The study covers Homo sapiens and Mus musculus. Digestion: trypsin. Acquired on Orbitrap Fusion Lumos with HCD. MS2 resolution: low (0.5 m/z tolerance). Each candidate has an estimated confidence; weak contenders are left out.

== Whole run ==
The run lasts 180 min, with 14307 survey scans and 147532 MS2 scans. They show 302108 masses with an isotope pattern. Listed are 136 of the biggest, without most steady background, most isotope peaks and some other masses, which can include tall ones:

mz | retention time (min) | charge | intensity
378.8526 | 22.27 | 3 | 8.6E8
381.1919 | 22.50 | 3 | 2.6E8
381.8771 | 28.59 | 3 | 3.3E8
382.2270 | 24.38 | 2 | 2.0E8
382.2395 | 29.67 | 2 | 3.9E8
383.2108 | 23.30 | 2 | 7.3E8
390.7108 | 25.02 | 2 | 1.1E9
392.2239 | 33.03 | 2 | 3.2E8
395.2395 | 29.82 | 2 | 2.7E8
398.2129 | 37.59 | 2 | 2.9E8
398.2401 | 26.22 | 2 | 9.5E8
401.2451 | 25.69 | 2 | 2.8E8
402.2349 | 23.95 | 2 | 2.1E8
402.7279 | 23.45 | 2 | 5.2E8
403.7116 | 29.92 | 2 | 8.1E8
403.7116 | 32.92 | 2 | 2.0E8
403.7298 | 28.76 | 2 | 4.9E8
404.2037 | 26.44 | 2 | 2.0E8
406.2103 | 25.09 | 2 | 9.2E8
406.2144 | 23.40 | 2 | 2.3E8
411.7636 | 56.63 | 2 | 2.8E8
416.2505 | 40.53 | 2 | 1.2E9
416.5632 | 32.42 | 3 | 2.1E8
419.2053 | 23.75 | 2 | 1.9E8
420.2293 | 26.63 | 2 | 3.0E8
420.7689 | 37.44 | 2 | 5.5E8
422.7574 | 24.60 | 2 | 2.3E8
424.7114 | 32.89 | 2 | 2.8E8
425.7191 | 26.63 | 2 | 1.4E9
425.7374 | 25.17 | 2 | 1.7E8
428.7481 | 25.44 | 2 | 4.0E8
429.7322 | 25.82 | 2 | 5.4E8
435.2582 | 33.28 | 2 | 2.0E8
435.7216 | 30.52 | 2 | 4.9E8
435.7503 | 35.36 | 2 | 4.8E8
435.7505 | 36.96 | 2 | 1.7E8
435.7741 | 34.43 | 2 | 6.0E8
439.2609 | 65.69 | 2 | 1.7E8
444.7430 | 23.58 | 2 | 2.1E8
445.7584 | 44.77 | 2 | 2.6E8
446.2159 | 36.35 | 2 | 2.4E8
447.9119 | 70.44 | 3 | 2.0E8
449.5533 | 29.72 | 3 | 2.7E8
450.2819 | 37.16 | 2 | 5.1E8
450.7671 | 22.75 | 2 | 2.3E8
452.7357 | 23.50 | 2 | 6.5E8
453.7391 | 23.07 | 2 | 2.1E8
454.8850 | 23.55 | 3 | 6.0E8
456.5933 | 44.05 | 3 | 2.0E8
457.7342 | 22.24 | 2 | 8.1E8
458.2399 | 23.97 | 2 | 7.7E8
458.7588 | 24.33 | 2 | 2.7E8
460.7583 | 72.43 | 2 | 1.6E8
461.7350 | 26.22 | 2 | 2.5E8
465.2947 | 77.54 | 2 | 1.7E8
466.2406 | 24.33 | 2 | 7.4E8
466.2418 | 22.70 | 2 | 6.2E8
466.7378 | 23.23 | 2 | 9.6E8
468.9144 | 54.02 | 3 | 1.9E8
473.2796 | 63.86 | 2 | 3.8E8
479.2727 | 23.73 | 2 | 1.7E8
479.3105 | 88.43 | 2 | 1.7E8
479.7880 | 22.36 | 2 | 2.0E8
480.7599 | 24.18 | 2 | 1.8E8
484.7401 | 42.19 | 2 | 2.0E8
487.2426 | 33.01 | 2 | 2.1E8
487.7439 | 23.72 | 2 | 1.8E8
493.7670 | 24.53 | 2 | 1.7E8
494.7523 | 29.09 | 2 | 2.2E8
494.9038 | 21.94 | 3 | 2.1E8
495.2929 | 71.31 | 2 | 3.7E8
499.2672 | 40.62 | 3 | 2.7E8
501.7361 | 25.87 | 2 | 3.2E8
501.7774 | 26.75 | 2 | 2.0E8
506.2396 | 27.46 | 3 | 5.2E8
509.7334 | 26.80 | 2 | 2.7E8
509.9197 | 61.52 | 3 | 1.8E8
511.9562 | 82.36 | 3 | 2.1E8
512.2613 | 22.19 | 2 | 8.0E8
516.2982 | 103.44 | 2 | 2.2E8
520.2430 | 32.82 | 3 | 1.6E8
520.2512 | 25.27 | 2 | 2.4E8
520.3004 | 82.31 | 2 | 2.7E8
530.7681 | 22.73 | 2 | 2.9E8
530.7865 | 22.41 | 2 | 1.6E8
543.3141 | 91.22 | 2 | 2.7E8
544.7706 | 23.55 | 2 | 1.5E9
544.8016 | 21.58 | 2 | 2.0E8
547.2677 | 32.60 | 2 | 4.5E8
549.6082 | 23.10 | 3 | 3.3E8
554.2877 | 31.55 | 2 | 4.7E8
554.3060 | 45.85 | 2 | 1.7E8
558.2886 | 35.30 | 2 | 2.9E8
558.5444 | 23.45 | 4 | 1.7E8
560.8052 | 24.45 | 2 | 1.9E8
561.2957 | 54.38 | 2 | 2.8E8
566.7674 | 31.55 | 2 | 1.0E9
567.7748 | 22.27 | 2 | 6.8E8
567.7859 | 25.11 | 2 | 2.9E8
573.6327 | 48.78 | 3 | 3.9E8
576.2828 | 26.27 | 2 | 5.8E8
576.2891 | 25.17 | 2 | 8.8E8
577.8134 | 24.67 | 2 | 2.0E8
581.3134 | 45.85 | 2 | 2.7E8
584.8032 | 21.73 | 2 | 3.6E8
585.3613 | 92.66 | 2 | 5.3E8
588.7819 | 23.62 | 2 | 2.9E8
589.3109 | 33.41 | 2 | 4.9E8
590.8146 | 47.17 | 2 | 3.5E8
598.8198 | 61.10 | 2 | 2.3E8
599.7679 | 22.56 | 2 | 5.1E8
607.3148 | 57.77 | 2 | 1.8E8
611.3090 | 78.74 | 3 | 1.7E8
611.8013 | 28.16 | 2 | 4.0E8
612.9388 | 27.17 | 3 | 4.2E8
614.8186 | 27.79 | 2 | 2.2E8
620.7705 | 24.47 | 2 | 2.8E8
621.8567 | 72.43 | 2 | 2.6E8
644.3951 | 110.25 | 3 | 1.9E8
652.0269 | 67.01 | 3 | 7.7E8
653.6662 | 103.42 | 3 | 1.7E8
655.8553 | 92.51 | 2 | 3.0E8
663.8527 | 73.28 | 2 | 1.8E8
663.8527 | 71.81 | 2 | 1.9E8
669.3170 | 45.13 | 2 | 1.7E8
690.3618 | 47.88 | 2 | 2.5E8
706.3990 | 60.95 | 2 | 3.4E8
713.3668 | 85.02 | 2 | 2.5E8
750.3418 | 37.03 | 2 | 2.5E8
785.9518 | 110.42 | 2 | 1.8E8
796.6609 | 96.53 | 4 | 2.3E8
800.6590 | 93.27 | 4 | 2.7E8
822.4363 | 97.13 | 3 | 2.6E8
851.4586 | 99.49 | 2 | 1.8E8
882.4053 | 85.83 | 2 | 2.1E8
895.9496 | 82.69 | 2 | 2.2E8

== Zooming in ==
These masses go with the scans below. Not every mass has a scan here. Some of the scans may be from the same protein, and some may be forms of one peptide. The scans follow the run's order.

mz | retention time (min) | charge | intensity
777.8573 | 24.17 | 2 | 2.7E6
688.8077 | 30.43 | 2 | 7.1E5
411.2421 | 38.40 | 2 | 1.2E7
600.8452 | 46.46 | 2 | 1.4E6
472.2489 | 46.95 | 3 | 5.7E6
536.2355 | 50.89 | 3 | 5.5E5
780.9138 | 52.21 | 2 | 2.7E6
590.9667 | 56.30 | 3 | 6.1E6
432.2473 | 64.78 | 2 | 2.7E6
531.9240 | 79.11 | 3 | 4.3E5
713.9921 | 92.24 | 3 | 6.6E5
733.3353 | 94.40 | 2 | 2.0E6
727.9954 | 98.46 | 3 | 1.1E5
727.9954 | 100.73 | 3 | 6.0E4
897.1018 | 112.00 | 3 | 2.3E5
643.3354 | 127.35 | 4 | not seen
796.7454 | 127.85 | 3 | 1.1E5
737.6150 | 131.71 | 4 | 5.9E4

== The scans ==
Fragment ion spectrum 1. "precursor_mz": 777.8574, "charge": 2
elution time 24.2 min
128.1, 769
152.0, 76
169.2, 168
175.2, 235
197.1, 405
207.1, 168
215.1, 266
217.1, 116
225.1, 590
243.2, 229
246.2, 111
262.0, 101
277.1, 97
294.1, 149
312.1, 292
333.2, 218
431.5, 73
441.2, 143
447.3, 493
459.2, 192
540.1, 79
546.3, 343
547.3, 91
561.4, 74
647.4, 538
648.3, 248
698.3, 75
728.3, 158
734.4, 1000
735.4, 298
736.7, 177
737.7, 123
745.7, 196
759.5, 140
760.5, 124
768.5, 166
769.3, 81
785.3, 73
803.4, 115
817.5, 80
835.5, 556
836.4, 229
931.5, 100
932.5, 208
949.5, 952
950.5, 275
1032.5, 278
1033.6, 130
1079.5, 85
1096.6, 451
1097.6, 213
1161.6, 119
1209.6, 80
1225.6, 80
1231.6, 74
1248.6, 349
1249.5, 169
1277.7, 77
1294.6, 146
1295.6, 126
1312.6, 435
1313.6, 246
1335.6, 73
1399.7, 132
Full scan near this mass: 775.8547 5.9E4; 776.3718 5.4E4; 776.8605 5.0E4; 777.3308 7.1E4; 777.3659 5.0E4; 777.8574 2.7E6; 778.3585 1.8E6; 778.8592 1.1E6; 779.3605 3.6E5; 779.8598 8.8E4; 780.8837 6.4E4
First choice: [Acetyl]-LSSEM[Oxidation]NTSTVNSAR
Confidence: 85%
Alternatives: none of these (confidence 15%)
Protein: Lamin-B1 (LMNB1, P20700, Homo sapiens)
Peak assignments:
* 128.1 = a1
* 175.2 = y1
* 215.1 = a2
* 225.1 = b2-H2O
* 243.2 = b2
* 246.2 = y2
* 312.1 = b3-H2O
* 333.2 = y3
* 441.2 = b4-H2O
* 447.3 = y4
* 459.2 = b4
* 540.1 = y10-H2O++
* 546.3 = y5
* 547.3 = y5 13C
* 647.4 = y6
* 648.3 = y6 13C
* 734.4 = y7
* 735.4 = y7 13C
* 803.4 = b7-H2O
* 817.5 = y8-H2O
* 835.5 = y8
* 836.4 = y8 13C
* 931.5 = y9-H2O
* 932.5 = y9-NH3
* 949.5 = y9
* 950.5 = y9 13C
* 1079.5 = y10-NH3
* 1096.6 = y10
* 1097.6 = y10 13C
* 1225.6 = y11
* 1312.6 = y12
* 1313.6 = y12 13C
* 1399.7 = y13

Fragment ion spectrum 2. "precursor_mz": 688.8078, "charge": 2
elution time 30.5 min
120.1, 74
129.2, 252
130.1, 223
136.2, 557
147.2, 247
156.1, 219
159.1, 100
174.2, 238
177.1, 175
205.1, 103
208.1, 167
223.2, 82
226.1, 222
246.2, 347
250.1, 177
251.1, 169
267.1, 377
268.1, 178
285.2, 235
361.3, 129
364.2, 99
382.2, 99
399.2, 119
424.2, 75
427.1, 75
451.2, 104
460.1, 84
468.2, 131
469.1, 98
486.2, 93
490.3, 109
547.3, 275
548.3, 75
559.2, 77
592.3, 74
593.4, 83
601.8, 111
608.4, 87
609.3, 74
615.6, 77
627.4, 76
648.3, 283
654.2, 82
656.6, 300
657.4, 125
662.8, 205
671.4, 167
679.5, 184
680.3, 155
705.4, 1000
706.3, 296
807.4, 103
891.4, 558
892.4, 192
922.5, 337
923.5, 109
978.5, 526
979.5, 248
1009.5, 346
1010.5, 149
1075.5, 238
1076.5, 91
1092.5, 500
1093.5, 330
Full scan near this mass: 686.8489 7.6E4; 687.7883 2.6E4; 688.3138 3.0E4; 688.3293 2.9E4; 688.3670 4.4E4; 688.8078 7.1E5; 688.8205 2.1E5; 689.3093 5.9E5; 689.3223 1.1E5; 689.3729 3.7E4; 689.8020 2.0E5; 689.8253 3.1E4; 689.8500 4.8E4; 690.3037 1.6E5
First choice: [Acetyl]-NQNSWGTGEDVK
Confidence: 60%
Alternatives: none of these (confidence 40%)
Protein: Lamin-B1 (LMNB1, P20700, Homo sapiens), if the peptide is right
Peak assignments:
* 129.2 = y1-H2O or a1
* 147.2 = y1
* 159.1 = imm. W
* 246.2 = y2
* 267.1 = b2-H2O
* 285.2 = b2
* 361.3 = y3
* 382.2 = b3-NH3
* 399.2 = b3
* 468.2 = b4-H2O
* 486.2 = b4
* 490.3 = y4
* 547.3 = y5
* 548.3 = y5 13C
* 648.3 = y6
* 654.2 = b5-H2O
* 705.4 = y7
* 706.3 = y7 13C
* 891.4 = y8
* 892.4 = y8 13C
* 978.5 = y9
* 979.5 = y9 13C
* 1092.5 = y10
* 1093.5 = y10 13C

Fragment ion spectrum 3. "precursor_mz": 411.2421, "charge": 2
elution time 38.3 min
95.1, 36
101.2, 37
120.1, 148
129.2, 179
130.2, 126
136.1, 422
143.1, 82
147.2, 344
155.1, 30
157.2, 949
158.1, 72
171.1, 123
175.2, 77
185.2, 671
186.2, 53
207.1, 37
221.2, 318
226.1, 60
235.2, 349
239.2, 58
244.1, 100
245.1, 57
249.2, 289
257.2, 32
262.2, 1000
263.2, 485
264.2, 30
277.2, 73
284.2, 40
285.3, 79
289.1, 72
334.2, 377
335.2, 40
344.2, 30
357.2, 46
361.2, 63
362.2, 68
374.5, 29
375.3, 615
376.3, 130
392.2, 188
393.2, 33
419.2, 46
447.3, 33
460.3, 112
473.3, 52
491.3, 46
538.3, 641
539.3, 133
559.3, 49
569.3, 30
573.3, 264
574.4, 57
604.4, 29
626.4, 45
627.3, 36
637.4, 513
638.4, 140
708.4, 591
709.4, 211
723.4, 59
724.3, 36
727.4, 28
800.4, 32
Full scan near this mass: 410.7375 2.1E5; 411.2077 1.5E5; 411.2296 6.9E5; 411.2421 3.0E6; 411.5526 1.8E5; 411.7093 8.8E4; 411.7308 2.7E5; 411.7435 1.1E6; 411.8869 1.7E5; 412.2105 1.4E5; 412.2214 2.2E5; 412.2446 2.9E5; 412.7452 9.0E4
First choice: LAVYIDK
Confidence: 99%
Alternatives: none found
Protein: Lamin-B1 (LMNB1, P20700, Homo sapiens)
Peak assignments:
* 129.2 = y1-H2O
* 136.1 = imm. Y
* 147.2 = y1
* 157.2 = a2
* 185.2 = b2
* 244.1 = y2-H2O
* 262.2 = y2
* 284.2 = b3
* 357.2 = y3-H2O
* 375.3 = y3
* 376.3 = y3 13C
* 447.3 = b4
* 538.3 = y4
* 539.3 = y4 13C
* 637.4 = y5
* 638.4 = y5 13C
* 708.4 = y6
* 709.4 = y6 13C

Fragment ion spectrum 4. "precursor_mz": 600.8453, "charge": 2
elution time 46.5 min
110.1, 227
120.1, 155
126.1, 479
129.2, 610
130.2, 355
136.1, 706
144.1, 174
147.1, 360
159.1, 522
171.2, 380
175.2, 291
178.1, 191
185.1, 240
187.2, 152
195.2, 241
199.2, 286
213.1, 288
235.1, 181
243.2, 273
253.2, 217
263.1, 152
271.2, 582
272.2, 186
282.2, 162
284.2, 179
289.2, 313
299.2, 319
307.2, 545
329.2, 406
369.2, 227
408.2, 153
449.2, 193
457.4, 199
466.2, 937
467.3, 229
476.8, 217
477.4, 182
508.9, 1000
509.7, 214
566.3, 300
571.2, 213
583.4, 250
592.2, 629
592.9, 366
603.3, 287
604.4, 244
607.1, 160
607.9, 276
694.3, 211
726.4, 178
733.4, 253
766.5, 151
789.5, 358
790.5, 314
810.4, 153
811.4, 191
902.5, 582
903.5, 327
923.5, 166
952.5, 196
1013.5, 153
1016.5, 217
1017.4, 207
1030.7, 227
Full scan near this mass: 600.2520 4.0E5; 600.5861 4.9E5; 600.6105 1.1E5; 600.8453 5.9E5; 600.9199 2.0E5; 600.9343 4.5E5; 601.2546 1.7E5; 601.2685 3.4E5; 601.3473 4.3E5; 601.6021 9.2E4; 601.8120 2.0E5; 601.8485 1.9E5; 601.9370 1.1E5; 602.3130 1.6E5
First choice: [Acetyl]-KQLADETLLK
Confidence: 85%
Alternatives: none of these (confidence 15%)
Protein: Lamin-B1 (LMNB1, P20700, Homo sapiens)
Peak assignments:
* 129.2 = y1-H2O
* 147.1 = y1
* 171.2 = b1
* 243.2 = y2-NH3
* 271.2 = a2
* 282.2 = b2-NH3
* 299.2 = b2
* 466.2 = b4-NH3
* 467.3 = b4-NH3 13C
* 592.2 = p-H2O++
* 603.3 = y5
* 789.5 = y7
* 810.4 = b7-H2O
* 811.4 = b7-NH3
* 902.5 = y8
* 903.5 = y8 13C
* 923.5 = b8-H2O
* 1030.7 = y9

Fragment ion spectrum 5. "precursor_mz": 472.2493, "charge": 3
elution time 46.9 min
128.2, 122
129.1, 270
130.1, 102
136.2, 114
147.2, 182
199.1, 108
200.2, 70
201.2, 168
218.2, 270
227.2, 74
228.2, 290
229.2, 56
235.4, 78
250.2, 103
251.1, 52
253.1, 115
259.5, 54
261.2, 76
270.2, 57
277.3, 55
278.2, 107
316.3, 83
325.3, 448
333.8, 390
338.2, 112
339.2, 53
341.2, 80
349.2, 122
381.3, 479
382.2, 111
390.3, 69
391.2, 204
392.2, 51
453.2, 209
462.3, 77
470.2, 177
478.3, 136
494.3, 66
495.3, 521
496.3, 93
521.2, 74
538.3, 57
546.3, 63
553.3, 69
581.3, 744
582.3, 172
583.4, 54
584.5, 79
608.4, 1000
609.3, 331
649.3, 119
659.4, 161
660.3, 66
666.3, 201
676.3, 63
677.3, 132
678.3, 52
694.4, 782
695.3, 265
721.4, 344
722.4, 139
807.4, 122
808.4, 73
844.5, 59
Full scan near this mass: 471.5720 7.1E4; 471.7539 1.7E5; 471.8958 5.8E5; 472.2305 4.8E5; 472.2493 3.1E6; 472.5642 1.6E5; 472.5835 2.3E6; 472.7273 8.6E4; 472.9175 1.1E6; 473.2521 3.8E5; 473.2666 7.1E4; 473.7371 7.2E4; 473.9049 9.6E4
First choice: AEHDQLLLNYAK
Confidence: 99%
Alternatives: none found
Protein: Lamin-B1 (LMNB1, P20700, Homo sapiens)
Peak assignments:
* 129.1 = y1-H2O
* 136.2 = imm. Y
* 147.2 = y1
* 201.2 = b2
* 218.2 = y2
* 227.2 = b4++
* 338.2 = b3
* 381.3 = y3
* 382.2 = y3 13C
* 453.2 = b4
* 478.3 = y4-NH3
* 495.3 = y4
* 496.3 = y4 13C
* 553.3 = a5
* 581.3 = b5
* 582.3 = b5 13C
* 608.4 = y5
* 609.3 = y5 13C
* 676.3 = b6-H2O
* 677.3 = b6-NH3
* 678.3 = b6-NH3 13C
* 694.4 = b6
* 695.3 = b6 13C
* 721.4 = y6
* 722.4 = y6 13C
* 807.4 = b7
* 808.4 = b7 13C

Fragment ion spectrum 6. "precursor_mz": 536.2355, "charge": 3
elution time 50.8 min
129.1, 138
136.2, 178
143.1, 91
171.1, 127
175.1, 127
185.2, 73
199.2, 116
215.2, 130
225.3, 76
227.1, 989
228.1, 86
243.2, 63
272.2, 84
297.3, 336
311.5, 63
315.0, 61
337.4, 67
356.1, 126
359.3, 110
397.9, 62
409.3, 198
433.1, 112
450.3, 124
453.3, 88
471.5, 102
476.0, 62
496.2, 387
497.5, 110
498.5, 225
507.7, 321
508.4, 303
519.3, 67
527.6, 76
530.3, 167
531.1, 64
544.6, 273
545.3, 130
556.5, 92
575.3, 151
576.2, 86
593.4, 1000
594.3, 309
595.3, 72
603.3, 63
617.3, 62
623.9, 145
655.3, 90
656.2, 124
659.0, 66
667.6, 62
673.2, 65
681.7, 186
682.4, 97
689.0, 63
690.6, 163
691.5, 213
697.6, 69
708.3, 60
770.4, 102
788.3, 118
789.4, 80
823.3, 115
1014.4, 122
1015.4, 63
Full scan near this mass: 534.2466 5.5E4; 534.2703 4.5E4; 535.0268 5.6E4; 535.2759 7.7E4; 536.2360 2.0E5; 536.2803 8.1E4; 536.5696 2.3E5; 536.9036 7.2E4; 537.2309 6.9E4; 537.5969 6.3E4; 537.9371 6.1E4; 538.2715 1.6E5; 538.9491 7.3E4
First choice: FGEYHKDDPSSFR with a sodium ion in place of a proton (+21.982 Da); the site is not settled
Confidence: 90%
Alternatives: none found
Protein: Protein transport protein Sec23A (SEC23A, Q15436, Homo sapiens)
Peak assignments:
* 136.2 = imm. Y
* 175.1 = y1
* 297.3 = y5++
* 356.1 = b3
* 409.3 = y3
* 450.3 = b7++
* 496.2 = y4
* 507.7 = b8++
* 519.3 = b4
* 530.3 = p-H2O+++
* 556.5 = b9++
* 593.4 = y5
* 594.3 = y5 13C
* 617.3 = y10-H2O++
* 656.2 = b5
* 708.3 = y6
* 823.3 = y7
* 1014.4 = b8
* 1015.4 = b8 13C

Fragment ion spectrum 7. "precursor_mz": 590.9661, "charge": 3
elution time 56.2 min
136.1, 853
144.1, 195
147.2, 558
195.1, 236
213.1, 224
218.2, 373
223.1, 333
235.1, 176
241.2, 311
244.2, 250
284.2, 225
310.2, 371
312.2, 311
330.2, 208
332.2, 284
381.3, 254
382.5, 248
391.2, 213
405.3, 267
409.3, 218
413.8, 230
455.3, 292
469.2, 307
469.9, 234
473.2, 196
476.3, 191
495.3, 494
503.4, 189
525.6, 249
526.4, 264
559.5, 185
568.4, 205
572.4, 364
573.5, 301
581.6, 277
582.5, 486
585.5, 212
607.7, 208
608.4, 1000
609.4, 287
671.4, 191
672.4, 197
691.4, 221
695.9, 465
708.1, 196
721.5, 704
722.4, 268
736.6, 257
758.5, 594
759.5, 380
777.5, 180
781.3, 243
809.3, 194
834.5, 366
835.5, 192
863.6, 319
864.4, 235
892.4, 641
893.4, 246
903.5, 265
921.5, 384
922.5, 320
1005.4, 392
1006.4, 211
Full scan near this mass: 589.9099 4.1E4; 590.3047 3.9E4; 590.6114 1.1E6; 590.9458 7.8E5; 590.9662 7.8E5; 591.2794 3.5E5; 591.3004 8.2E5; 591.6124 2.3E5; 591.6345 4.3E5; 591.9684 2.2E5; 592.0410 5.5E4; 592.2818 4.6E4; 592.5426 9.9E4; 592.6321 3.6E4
Relative to scan 5, the neutral mass is about 356.15 Da heavier. The peaks in common include that scan's y1, y2, y3, y4, y5 and y6. Moved by the same mass, divided by the ion's charge: scan 5's b4 to 809.3 (b6 here), b4++ to 405.3 (b6++ here).
First choice: C[Nethylmaleimide]KAEHDQLLLNYAK
Confidence: 99%
Alternatives: none found
Protein: Lamin-B1 (LMNB1, P20700, Homo sapiens)
Peak assignments:
* 136.1 = imm. Y
* 147.2 = y1
* 218.2 = y2
* 381.3 = y3
* 405.3 = b6++
* 469.2 = b7++
* 495.3 = y4
* 525.6 = b8++
* 582.5 = b9++
* 608.4 = y5
* 609.4 = y5 13C
* 672.4 = y11++
* 695.9 = b11++
* 708.1 = y12++
* 721.5 = y6
* 722.4 = y6 13C
* 777.5 = b12++
* 809.3 = b6
* 834.5 = y7
* 835.5 = y7 13C

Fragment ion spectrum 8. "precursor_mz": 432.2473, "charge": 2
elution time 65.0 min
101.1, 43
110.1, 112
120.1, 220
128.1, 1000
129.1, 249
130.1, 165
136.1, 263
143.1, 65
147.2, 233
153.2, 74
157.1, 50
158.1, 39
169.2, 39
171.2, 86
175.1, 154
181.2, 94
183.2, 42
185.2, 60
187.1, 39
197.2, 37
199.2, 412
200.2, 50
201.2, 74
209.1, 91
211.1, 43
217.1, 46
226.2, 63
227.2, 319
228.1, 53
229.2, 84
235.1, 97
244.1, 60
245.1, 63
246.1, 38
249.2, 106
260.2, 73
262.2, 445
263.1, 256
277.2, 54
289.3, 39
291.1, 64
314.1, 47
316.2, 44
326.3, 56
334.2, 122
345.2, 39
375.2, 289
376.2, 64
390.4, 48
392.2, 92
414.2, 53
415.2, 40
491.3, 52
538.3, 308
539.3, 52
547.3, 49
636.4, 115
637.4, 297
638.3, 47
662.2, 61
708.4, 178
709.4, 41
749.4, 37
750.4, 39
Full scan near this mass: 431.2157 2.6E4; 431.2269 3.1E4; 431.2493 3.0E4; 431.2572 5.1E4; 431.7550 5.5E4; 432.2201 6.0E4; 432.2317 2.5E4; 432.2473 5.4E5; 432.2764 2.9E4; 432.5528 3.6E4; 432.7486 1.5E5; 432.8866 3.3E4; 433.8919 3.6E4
Against scan 3, the neutral mass is about 42.01 Da heavier. Shared peaks include that scan's y1, y2, y3, y4, y5 and y6. Moved by the same mass: that scan's b2 to 227.2, b3 to 326.3.
First choice: [Acetyl]-LAVYIDK
Confidence: 85%
Alternatives: none of these (confidence 15%)
Protein: Lamin-B1 (LMNB1, P20700, Homo sapiens)
Peak assignments:
* 128.1 = a1
* 136.1 = imm. Y
* 147.2 = y1
* 199.2 = a2
* 209.1 = b2-H2O
* 227.2 = b2
* 244.1 = y2-H2O
* 245.1 = y2-NH3
* 262.2 = y2
* 326.3 = b3
* 375.2 = y3
* 376.2 = y3 13C
* 538.3 = y4
* 539.3 = y4 13C
* 637.4 = y5
* 638.3 = y5 13C
* 708.4 = y6
* 709.4 = y6 13C

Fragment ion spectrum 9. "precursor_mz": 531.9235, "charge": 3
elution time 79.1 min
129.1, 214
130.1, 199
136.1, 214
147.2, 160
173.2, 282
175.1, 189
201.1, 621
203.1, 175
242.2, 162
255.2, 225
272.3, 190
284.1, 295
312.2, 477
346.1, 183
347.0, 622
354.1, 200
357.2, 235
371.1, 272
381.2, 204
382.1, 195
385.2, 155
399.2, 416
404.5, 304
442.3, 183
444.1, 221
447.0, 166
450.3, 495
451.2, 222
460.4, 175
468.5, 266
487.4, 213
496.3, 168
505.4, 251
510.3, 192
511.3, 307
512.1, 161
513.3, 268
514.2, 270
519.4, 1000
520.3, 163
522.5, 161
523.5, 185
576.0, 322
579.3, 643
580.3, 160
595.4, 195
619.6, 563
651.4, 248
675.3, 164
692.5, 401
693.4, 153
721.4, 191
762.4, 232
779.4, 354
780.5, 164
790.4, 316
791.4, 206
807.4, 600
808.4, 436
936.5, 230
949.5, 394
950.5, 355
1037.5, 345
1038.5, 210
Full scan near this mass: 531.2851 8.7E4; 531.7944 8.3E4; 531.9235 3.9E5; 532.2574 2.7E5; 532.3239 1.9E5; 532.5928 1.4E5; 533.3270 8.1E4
First choice: C[Nethylmaleimide]QSLTEDLEFRK
Confidence: 99%
Alternatives: none found
Protein: Lamin-B1 (LMNB1, P20700, Homo sapiens)
Peak assignments:
* 129.1 = y1-H2O
* 147.2 = y1
* 201.1 = a1
* 357.2 = b2
* 385.2 = b6-H2O++
* 404.5 = y6++
* 444.1 = b3
* 450.3 = y3
* 519.4 = y8++
* 576.0 = y9++
* 579.3 = y4
* 580.3 = y4 13C
* 619.6 = y10++
* 692.5 = y5
* 693.4 = y5 13C
* 807.4 = y6
* 936.5 = y7
* 1037.5 = y8
* 1038.5 = y8 13C

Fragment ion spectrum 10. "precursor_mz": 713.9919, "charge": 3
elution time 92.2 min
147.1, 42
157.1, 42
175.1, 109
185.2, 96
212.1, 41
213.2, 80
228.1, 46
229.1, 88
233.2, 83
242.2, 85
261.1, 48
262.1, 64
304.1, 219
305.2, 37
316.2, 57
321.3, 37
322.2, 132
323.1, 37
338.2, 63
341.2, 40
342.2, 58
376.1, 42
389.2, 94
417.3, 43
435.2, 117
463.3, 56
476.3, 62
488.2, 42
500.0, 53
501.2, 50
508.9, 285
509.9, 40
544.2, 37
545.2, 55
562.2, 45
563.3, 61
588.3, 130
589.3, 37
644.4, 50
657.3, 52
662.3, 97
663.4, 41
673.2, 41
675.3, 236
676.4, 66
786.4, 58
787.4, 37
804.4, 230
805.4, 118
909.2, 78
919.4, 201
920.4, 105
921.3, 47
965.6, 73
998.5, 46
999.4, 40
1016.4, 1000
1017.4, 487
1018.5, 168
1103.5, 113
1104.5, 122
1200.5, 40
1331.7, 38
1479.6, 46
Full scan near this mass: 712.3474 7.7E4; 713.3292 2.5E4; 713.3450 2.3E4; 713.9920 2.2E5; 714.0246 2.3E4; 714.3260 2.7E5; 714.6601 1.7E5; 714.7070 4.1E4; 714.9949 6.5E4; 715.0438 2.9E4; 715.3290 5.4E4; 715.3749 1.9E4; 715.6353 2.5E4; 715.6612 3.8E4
First choice: SSFLQVFNNSPDESSYYR
Confidence: 99%
Alternatives: none found
Protein: Protein transport protein Sec23A (SEC23A, Q15436, Homo sapiens)
Peak assignments:
* 147.1 = a2
* 175.1 = y1 or b2
* 304.1 = b3-H2O
* 321.3 = y2-NH3
* 322.2 = b3
* 338.2 = y2
* 417.3 = b4-H2O
* 435.2 = b4
* 508.9 = y8++
* 563.3 = b5
* 588.3 = y4
* 589.3 = y4 13C
* 644.4 = b6-H2O
* 662.3 = b6
* 663.4 = b6 13C
* 675.3 = y5
* 676.4 = y5 13C
* 786.4 = y6-H2O
* 804.4 = y6
* 805.4 = y6 13C
* 919.4 = y7
* 920.4 = y7 13C
* 998.5 = y8-H2O
* 1016.4 = y8
* 1017.4 = y8 13C
* 1103.5 = y9
* 1200.5 = y10-NH3
* 1331.7 = y11

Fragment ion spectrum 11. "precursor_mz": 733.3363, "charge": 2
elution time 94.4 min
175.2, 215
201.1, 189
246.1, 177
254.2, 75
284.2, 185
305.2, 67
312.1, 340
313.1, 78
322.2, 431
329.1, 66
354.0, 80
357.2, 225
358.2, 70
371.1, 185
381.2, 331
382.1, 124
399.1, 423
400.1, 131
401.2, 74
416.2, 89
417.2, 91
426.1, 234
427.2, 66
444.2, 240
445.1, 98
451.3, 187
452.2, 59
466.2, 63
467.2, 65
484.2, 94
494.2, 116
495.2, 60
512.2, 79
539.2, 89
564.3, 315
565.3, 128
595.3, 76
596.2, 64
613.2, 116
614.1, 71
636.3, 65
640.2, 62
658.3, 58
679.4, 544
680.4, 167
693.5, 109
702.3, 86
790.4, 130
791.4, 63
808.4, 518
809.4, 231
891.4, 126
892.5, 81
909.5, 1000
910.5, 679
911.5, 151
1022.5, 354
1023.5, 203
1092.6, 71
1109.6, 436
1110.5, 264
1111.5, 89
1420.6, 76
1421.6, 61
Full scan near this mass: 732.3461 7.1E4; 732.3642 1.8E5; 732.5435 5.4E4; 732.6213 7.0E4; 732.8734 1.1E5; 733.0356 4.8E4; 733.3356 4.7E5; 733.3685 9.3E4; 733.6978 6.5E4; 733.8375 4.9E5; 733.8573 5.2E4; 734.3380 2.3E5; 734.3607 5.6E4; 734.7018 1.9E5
Compared with scan 9, this peptide measures about 128.09 Da lighter. Recurring here: scan 9's b2 and b3. Moved by the same mass: that scan's y3 to 322.2 (y2 here), y4 to 451.3 (y3 here), y5 to 564.3 (y4 here), y6 to 679.4 (y5 here), y7 to 808.4 (y6 here).
First choice: C[Nethylmaleimide]QSLTEDLEFR
Confidence: 99%
Alternatives: none found
Protein: Lamin-B1 (LMNB1, P20700, Homo sapiens)
Peak assignments:
* 175.2 = y1
* 201.1 = a1
* 305.2 = y2-NH3
* 322.2 = y2
* 329.1 = a2
* 357.2 = b2
* 358.2 = b2 13C
* 416.2 = a3
* 426.1 = b3-H2O
* 444.2 = b3
* 445.1 = b3 13C
* 451.3 = y3
* 452.2 = y3 13C
* 539.2 = b4-H2O
* 564.3 = y4
* 565.3 = y4 13C
* 640.2 = b5-H2O
* 658.3 = b5
* 679.4 = y5
* 680.4 = y5 13C
* 790.4 = y6-H2O
* 808.4 = y6
* 809.4 = y6 13C
* 891.4 = y7-H2O
* 909.5 = y7
* 910.5 = y7 13C
* 1022.5 = y8
* 1023.5 = y8 13C
* 1092.6 = y9-NH3
* 1109.6 = y9
* 1110.5 = y9 13C

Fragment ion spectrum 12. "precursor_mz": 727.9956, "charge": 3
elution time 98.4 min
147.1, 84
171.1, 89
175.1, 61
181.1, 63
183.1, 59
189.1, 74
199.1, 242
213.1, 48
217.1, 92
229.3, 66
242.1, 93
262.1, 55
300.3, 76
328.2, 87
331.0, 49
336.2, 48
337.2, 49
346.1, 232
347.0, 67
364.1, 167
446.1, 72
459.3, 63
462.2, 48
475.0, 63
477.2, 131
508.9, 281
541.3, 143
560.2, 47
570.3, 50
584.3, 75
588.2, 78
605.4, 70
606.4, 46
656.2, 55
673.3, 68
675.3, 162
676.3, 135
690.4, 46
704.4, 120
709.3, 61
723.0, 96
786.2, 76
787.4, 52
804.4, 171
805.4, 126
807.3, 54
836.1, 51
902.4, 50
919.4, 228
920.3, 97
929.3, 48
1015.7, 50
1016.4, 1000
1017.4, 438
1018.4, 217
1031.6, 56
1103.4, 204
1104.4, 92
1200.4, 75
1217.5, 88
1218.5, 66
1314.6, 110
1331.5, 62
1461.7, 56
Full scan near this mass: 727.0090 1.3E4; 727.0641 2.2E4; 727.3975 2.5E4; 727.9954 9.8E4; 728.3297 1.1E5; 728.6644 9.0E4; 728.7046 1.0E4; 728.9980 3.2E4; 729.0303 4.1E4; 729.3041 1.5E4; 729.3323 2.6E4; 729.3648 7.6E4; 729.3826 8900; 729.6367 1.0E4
Relative to scan 10, the neutral mass is about 42.01 Da heavier. The peaks in common include scan 10's y5, y6, y7, y8, y8++, y9 and y11. Moved by the same mass: scan 10's b3 to 364.1, b4 to 477.2, b5 to 605.4, b6 to 704.4.
First choice: [Acetyl]-SSFLQVFNNSPDESSYYR
Confidence: 85%
Alternatives: none of these (confidence 15%)
Protein: Protein transport protein Sec23A (SEC23A, Q15436, Homo sapiens)
Peak assignments:
* 175.1 = y1
* 189.1 = a2
* 199.1 = b2-H2O
* 217.1 = b2
* 336.2 = a3
* 346.1 = b3-H2O
* 364.1 = b3
* 459.3 = b4-H2O
* 477.2 = b4
* 508.9 = y8++
* 570.3 = y4-H2O
* 605.4 = b5
* 675.3 = y5
* 704.4 = b6
* 804.4 = y6
* 902.4 = y7-NH3
* 919.4 = y7
* 920.3 = y7 13C
* 1016.4 = y8
* 1017.4 = y8 13C
* 1103.4 = y9
* 1104.4 = y9 13C
* 1217.5 = y10
* 1218.5 = y10 13C
* 1314.6 = y11-NH3
* 1331.5 = y11
* 1461.7 = y12-NH3

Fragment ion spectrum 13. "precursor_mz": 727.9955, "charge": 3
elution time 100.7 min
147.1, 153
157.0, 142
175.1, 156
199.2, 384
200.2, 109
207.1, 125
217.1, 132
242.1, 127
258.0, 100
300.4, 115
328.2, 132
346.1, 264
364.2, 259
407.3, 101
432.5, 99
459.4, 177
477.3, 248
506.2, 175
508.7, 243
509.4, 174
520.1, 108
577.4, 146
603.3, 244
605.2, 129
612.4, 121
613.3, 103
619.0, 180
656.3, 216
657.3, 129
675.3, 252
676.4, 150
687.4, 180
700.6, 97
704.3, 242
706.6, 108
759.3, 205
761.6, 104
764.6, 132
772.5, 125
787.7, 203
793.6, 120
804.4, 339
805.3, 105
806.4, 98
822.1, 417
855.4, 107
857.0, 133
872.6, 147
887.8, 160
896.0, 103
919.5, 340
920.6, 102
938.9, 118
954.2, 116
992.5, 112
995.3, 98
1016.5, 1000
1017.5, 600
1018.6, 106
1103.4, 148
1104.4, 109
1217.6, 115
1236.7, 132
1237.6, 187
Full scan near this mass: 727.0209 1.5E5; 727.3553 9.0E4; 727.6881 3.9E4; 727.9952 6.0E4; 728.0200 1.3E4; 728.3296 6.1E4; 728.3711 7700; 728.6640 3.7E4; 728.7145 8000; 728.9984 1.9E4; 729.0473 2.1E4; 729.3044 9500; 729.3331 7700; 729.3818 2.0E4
Same precursor as scan 12, but 2 min later. Recurring here: that scan's y1, y5, y6, y7, y8, y8++, y9 and y10.
First choice: [Acetyl]-SSFLQVFNNSPDESSYYR
Confidence: 90%
Alternatives: none found
Protein: Protein transport protein Sec23A (SEC23A, Q15436, Homo sapiens)
Peak assignments:
* 175.1 = y1
* 199.2 = b2-H2O
* 217.1 = b2
* 346.1 = b3-H2O
* 364.2 = b3
* 477.3 = b4
* 508.7 = y8++
* 605.2 = b5
* 675.3 = y5
* 687.4 = b6-NH3
* 704.3 = b6
* 804.4 = y6
* 805.3 = y6 13C
* 919.5 = y7
* 920.6 = y7 13C
* 1016.5 = y8
* 1017.5 = y8 13C
* 1103.4 = y9
* 1104.4 = y9 13C
* 1217.6 = y10

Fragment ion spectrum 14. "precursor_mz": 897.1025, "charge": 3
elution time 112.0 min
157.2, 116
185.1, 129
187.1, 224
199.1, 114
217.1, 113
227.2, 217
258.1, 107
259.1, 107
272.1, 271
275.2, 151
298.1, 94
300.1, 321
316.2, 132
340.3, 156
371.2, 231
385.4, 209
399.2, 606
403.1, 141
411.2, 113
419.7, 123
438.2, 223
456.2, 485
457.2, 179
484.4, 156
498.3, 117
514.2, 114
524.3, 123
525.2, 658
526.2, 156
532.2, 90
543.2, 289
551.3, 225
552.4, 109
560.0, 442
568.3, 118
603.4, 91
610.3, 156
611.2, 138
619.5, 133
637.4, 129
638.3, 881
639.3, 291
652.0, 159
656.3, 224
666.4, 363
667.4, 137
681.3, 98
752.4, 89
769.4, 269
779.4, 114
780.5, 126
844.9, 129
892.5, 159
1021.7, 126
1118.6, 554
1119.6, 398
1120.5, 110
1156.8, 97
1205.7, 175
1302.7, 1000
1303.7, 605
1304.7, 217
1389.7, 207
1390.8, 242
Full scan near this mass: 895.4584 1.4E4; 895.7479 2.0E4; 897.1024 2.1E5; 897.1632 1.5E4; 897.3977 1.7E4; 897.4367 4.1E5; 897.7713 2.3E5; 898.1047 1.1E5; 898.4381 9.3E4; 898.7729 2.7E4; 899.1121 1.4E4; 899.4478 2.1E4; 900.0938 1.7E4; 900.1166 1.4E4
First choice: C[Nethylmaleimide]AVGSILSEGEESPSPELIDLYQK
Confidence: 99%
Alternatives: none found
Protein: Testis-expressed protein 264 (TEX264, Q9Y6I9, Homo sapiens)
Peak assignments:
* 258.1 = y2-NH3
* 272.1 = a2
* 275.2 = y2
* 300.1 = b2
* 371.2 = a3
* 399.2 = b3
* 438.2 = y3
* 456.2 = b4
* 457.2 = b4 13C
* 525.2 = b5-H2O
* 526.2 = b5-H2O 13C
* 543.2 = b5
* 551.3 = y4
* 552.4 = y4 13C
* 560.0 = y9++
* 603.4 = y10++
* 638.3 = b6-H2O
* 639.3 = b6-H2O 13C
* 652.0 = y11++
* 656.3 = b6
* 666.4 = y5
* 667.4 = y5 13C
* 769.4 = b7
* 779.4 = y6
* 892.5 = y7
* 1021.7 = y8
* 1118.6 = y9
* 1119.6 = y9 13C
* 1205.7 = y10
* 1302.7 = y11
* 1303.7 = y11 13C
* 1389.7 = y12

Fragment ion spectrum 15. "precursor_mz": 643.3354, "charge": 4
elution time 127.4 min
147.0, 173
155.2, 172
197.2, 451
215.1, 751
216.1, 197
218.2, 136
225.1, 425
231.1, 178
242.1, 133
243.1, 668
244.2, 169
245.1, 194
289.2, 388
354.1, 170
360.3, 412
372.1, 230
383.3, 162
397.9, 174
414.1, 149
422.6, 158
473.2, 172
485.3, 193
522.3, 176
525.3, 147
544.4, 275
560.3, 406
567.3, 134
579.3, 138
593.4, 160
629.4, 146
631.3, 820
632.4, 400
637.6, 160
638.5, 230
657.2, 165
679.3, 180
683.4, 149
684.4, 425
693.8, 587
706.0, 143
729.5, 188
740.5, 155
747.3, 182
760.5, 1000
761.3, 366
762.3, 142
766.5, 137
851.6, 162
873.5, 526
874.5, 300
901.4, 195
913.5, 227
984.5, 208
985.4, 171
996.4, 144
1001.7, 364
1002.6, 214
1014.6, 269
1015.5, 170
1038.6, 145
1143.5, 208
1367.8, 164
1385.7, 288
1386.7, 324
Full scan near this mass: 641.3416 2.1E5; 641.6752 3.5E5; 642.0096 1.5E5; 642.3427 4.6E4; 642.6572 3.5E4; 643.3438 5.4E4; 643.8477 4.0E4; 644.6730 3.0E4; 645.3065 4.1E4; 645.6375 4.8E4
First choice: [Acetyl]-SLEGDLEDLKDQIAQLEASLAAAK
Confidence: 60%
Alternatives: none of these (confidence 40%)
Protein: Lamin-B1 (LMNB1, P20700, Homo sapiens), if the peptide is right
Peak assignments:
* 147.0 = y1
* 215.1 = a2
* 218.2 = y2
* 225.1 = b2-H2O
* 243.1 = b2
* 289.2 = y3
* 354.1 = b3-H2O
* 360.3 = y4
* 473.2 = y5
* 544.4 = b5
* 560.3 = y6
* 593.4 = y12++
* 629.4 = b11++ or a6
* 631.3 = y7
* 632.4 = y7 13C
* 684.4 = b12-H2O++
* 693.8 = b12++
* 706.0 = y14-H2O++
* 760.5 = y8
* 761.3 = y8 13C
* 873.5 = y9
* 874.5 = y9 13C
* 901.4 = b8
* 984.5 = y10-NH3
* 996.4 = b9-H2O
* 1001.7 = y10
* 1002.6 = y10 13C
* 1014.6 = b9 or y19++
* 1385.7 = b12

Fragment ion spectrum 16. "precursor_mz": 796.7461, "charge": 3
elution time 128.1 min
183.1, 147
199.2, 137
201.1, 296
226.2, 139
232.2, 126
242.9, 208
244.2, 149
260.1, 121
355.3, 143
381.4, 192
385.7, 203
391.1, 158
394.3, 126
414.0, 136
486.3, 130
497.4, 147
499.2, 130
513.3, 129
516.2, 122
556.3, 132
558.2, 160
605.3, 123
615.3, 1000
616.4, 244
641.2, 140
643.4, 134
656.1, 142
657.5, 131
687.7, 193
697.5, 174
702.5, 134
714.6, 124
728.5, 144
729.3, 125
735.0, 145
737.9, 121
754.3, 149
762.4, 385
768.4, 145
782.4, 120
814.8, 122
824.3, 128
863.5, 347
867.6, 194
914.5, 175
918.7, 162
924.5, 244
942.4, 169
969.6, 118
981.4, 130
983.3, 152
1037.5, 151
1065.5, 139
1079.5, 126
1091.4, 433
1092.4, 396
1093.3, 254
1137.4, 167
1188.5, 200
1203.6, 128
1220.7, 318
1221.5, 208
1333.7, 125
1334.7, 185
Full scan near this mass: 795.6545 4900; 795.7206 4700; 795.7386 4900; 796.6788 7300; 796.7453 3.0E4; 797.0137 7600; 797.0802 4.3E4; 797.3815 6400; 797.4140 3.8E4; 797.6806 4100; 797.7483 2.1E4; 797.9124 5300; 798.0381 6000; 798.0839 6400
First choice: SSGVALSIAVGLLEC[Nethylmaleimide]TFPNTGAR
Confidence: 90%
Alternatives: none found
Protein: Protein transport protein Sec23A (SEC23A, Q15436, Homo sapiens)
Peak assignments:
* 232.2 = b3
* 615.3 = y6
* 616.4 = y6 13C
* 762.4 = y7
* 768.4 = b9-H2O
* 863.5 = y8
* 924.5 = b11-H2O
* 1079.5 = y20++
* 1091.4 = y9
* 1220.7 = y10
* 1221.5 = y10 13C
* 1333.7 = y11

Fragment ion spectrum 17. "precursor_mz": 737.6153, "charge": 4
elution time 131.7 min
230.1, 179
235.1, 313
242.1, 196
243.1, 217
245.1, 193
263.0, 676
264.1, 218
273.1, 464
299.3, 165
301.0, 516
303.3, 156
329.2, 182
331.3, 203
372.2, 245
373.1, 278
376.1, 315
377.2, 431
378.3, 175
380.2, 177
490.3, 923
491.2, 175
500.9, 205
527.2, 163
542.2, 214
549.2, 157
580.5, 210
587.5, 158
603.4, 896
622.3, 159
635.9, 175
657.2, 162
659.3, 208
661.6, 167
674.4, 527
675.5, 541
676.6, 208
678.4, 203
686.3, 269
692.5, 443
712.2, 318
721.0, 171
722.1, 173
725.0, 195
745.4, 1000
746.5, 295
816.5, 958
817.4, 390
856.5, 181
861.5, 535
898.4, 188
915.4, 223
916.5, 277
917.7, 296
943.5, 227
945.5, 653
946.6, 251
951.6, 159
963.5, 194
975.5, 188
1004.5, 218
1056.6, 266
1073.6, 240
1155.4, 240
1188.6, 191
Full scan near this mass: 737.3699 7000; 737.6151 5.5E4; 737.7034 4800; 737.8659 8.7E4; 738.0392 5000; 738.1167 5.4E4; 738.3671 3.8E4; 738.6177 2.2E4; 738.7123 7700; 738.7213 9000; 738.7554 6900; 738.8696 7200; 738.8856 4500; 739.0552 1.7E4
First choice: NWADAQTQIQNIAASFDQEAAAILMAR
Confidence: 99%
Alternatives: none found
Protein: Protein transport protein Sec23A (SEC23A, Q15436, Homo sapiens)
Peak assignments:
* 273.1 = a2
* 301.0 = b2
* 372.2 = b3
* 377.2 = y3
* 490.3 = y4
* 491.2 = y4 13C
* 603.4 = y5
* 674.4 = y6
* 686.3 = b6
* 692.5 = b12++
* 712.2 = y13++
* 745.4 = y7
* 746.5 = y7 13C
* 816.5 = y8
* 817.4 = y8 13C
* 898.4 = b8-NH3
* 915.4 = b8
* 945.5 = y9
* 946.6 = y9 13C
* 1056.6 = y10-NH3
* 1073.6 = y10
* 1188.6 = y11

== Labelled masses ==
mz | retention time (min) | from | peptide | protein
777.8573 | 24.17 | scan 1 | [Acetyl]-LSSEM[Oxidation]NTSTVNSAR | LMNB1
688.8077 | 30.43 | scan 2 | [Acetyl]-NQNSWGTGEDVK (uncertain) | LMNB1, if the peptide is right
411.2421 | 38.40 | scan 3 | LAVYIDK | LMNB1
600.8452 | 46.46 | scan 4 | [Acetyl]-KQLADETLLK | LMNB1
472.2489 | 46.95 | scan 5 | AEHDQLLLNYAK | LMNB1
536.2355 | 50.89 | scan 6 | FGEYHKDDPSSFR with a sodium ion in place of a proton (+21.982 Da); the site is not settled | SEC23A
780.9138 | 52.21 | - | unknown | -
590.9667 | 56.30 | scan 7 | C[Nethylmaleimide]KAEHDQLLLNYAK | LMNB1
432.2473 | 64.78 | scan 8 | [Acetyl]-LAVYIDK | LMNB1
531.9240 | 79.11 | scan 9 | C[Nethylmaleimide]QSLTEDLEFRK | LMNB1
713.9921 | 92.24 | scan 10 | SSFLQVFNNSPDESSYYR | SEC23A
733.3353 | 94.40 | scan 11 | C[Nethylmaleimide]QSLTEDLEFR | LMNB1
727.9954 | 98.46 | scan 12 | [Acetyl]-SSFLQVFNNSPDESSYYR | SEC23A
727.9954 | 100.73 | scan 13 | [Acetyl]-SSFLQVFNNSPDESSYYR | SEC23A
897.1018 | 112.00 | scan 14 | C[Nethylmaleimide]AVGSILSEGEESPSPELIDLYQK | TEX264
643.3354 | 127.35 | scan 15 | [Acetyl]-SLEGDLEDLKDQIAQLEASLAAAK (uncertain) | LMNB1, if the peptide is right
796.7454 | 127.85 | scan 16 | SSGVALSIAVGLLEC[Nethylmaleimide]TFPNTGAR | SEC23A
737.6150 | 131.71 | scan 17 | NWADAQTQIQNIAASFDQEAAAILMAR | SEC23A

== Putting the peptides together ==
- Scans 1, 3, 4, 5, 7, 8, 9 and 11: 7 peptides of Lamin-B1 (LMNB1, P20700, Homo sapiens). These scans cover residues 43-49, 110-123, 182-191, 198-209 and 277-290 of its 586 residues. Scans 2 and 15 may belong here too.
- Scans 6, 10, 12, 13, 16 and 17: 4 peptides of Protein transport protein Sec23A (SEC23A, Q15436, Homo sapiens). These scans cover residues 263-285, 502-528, 557-569 and 587-604 of its 765 residues.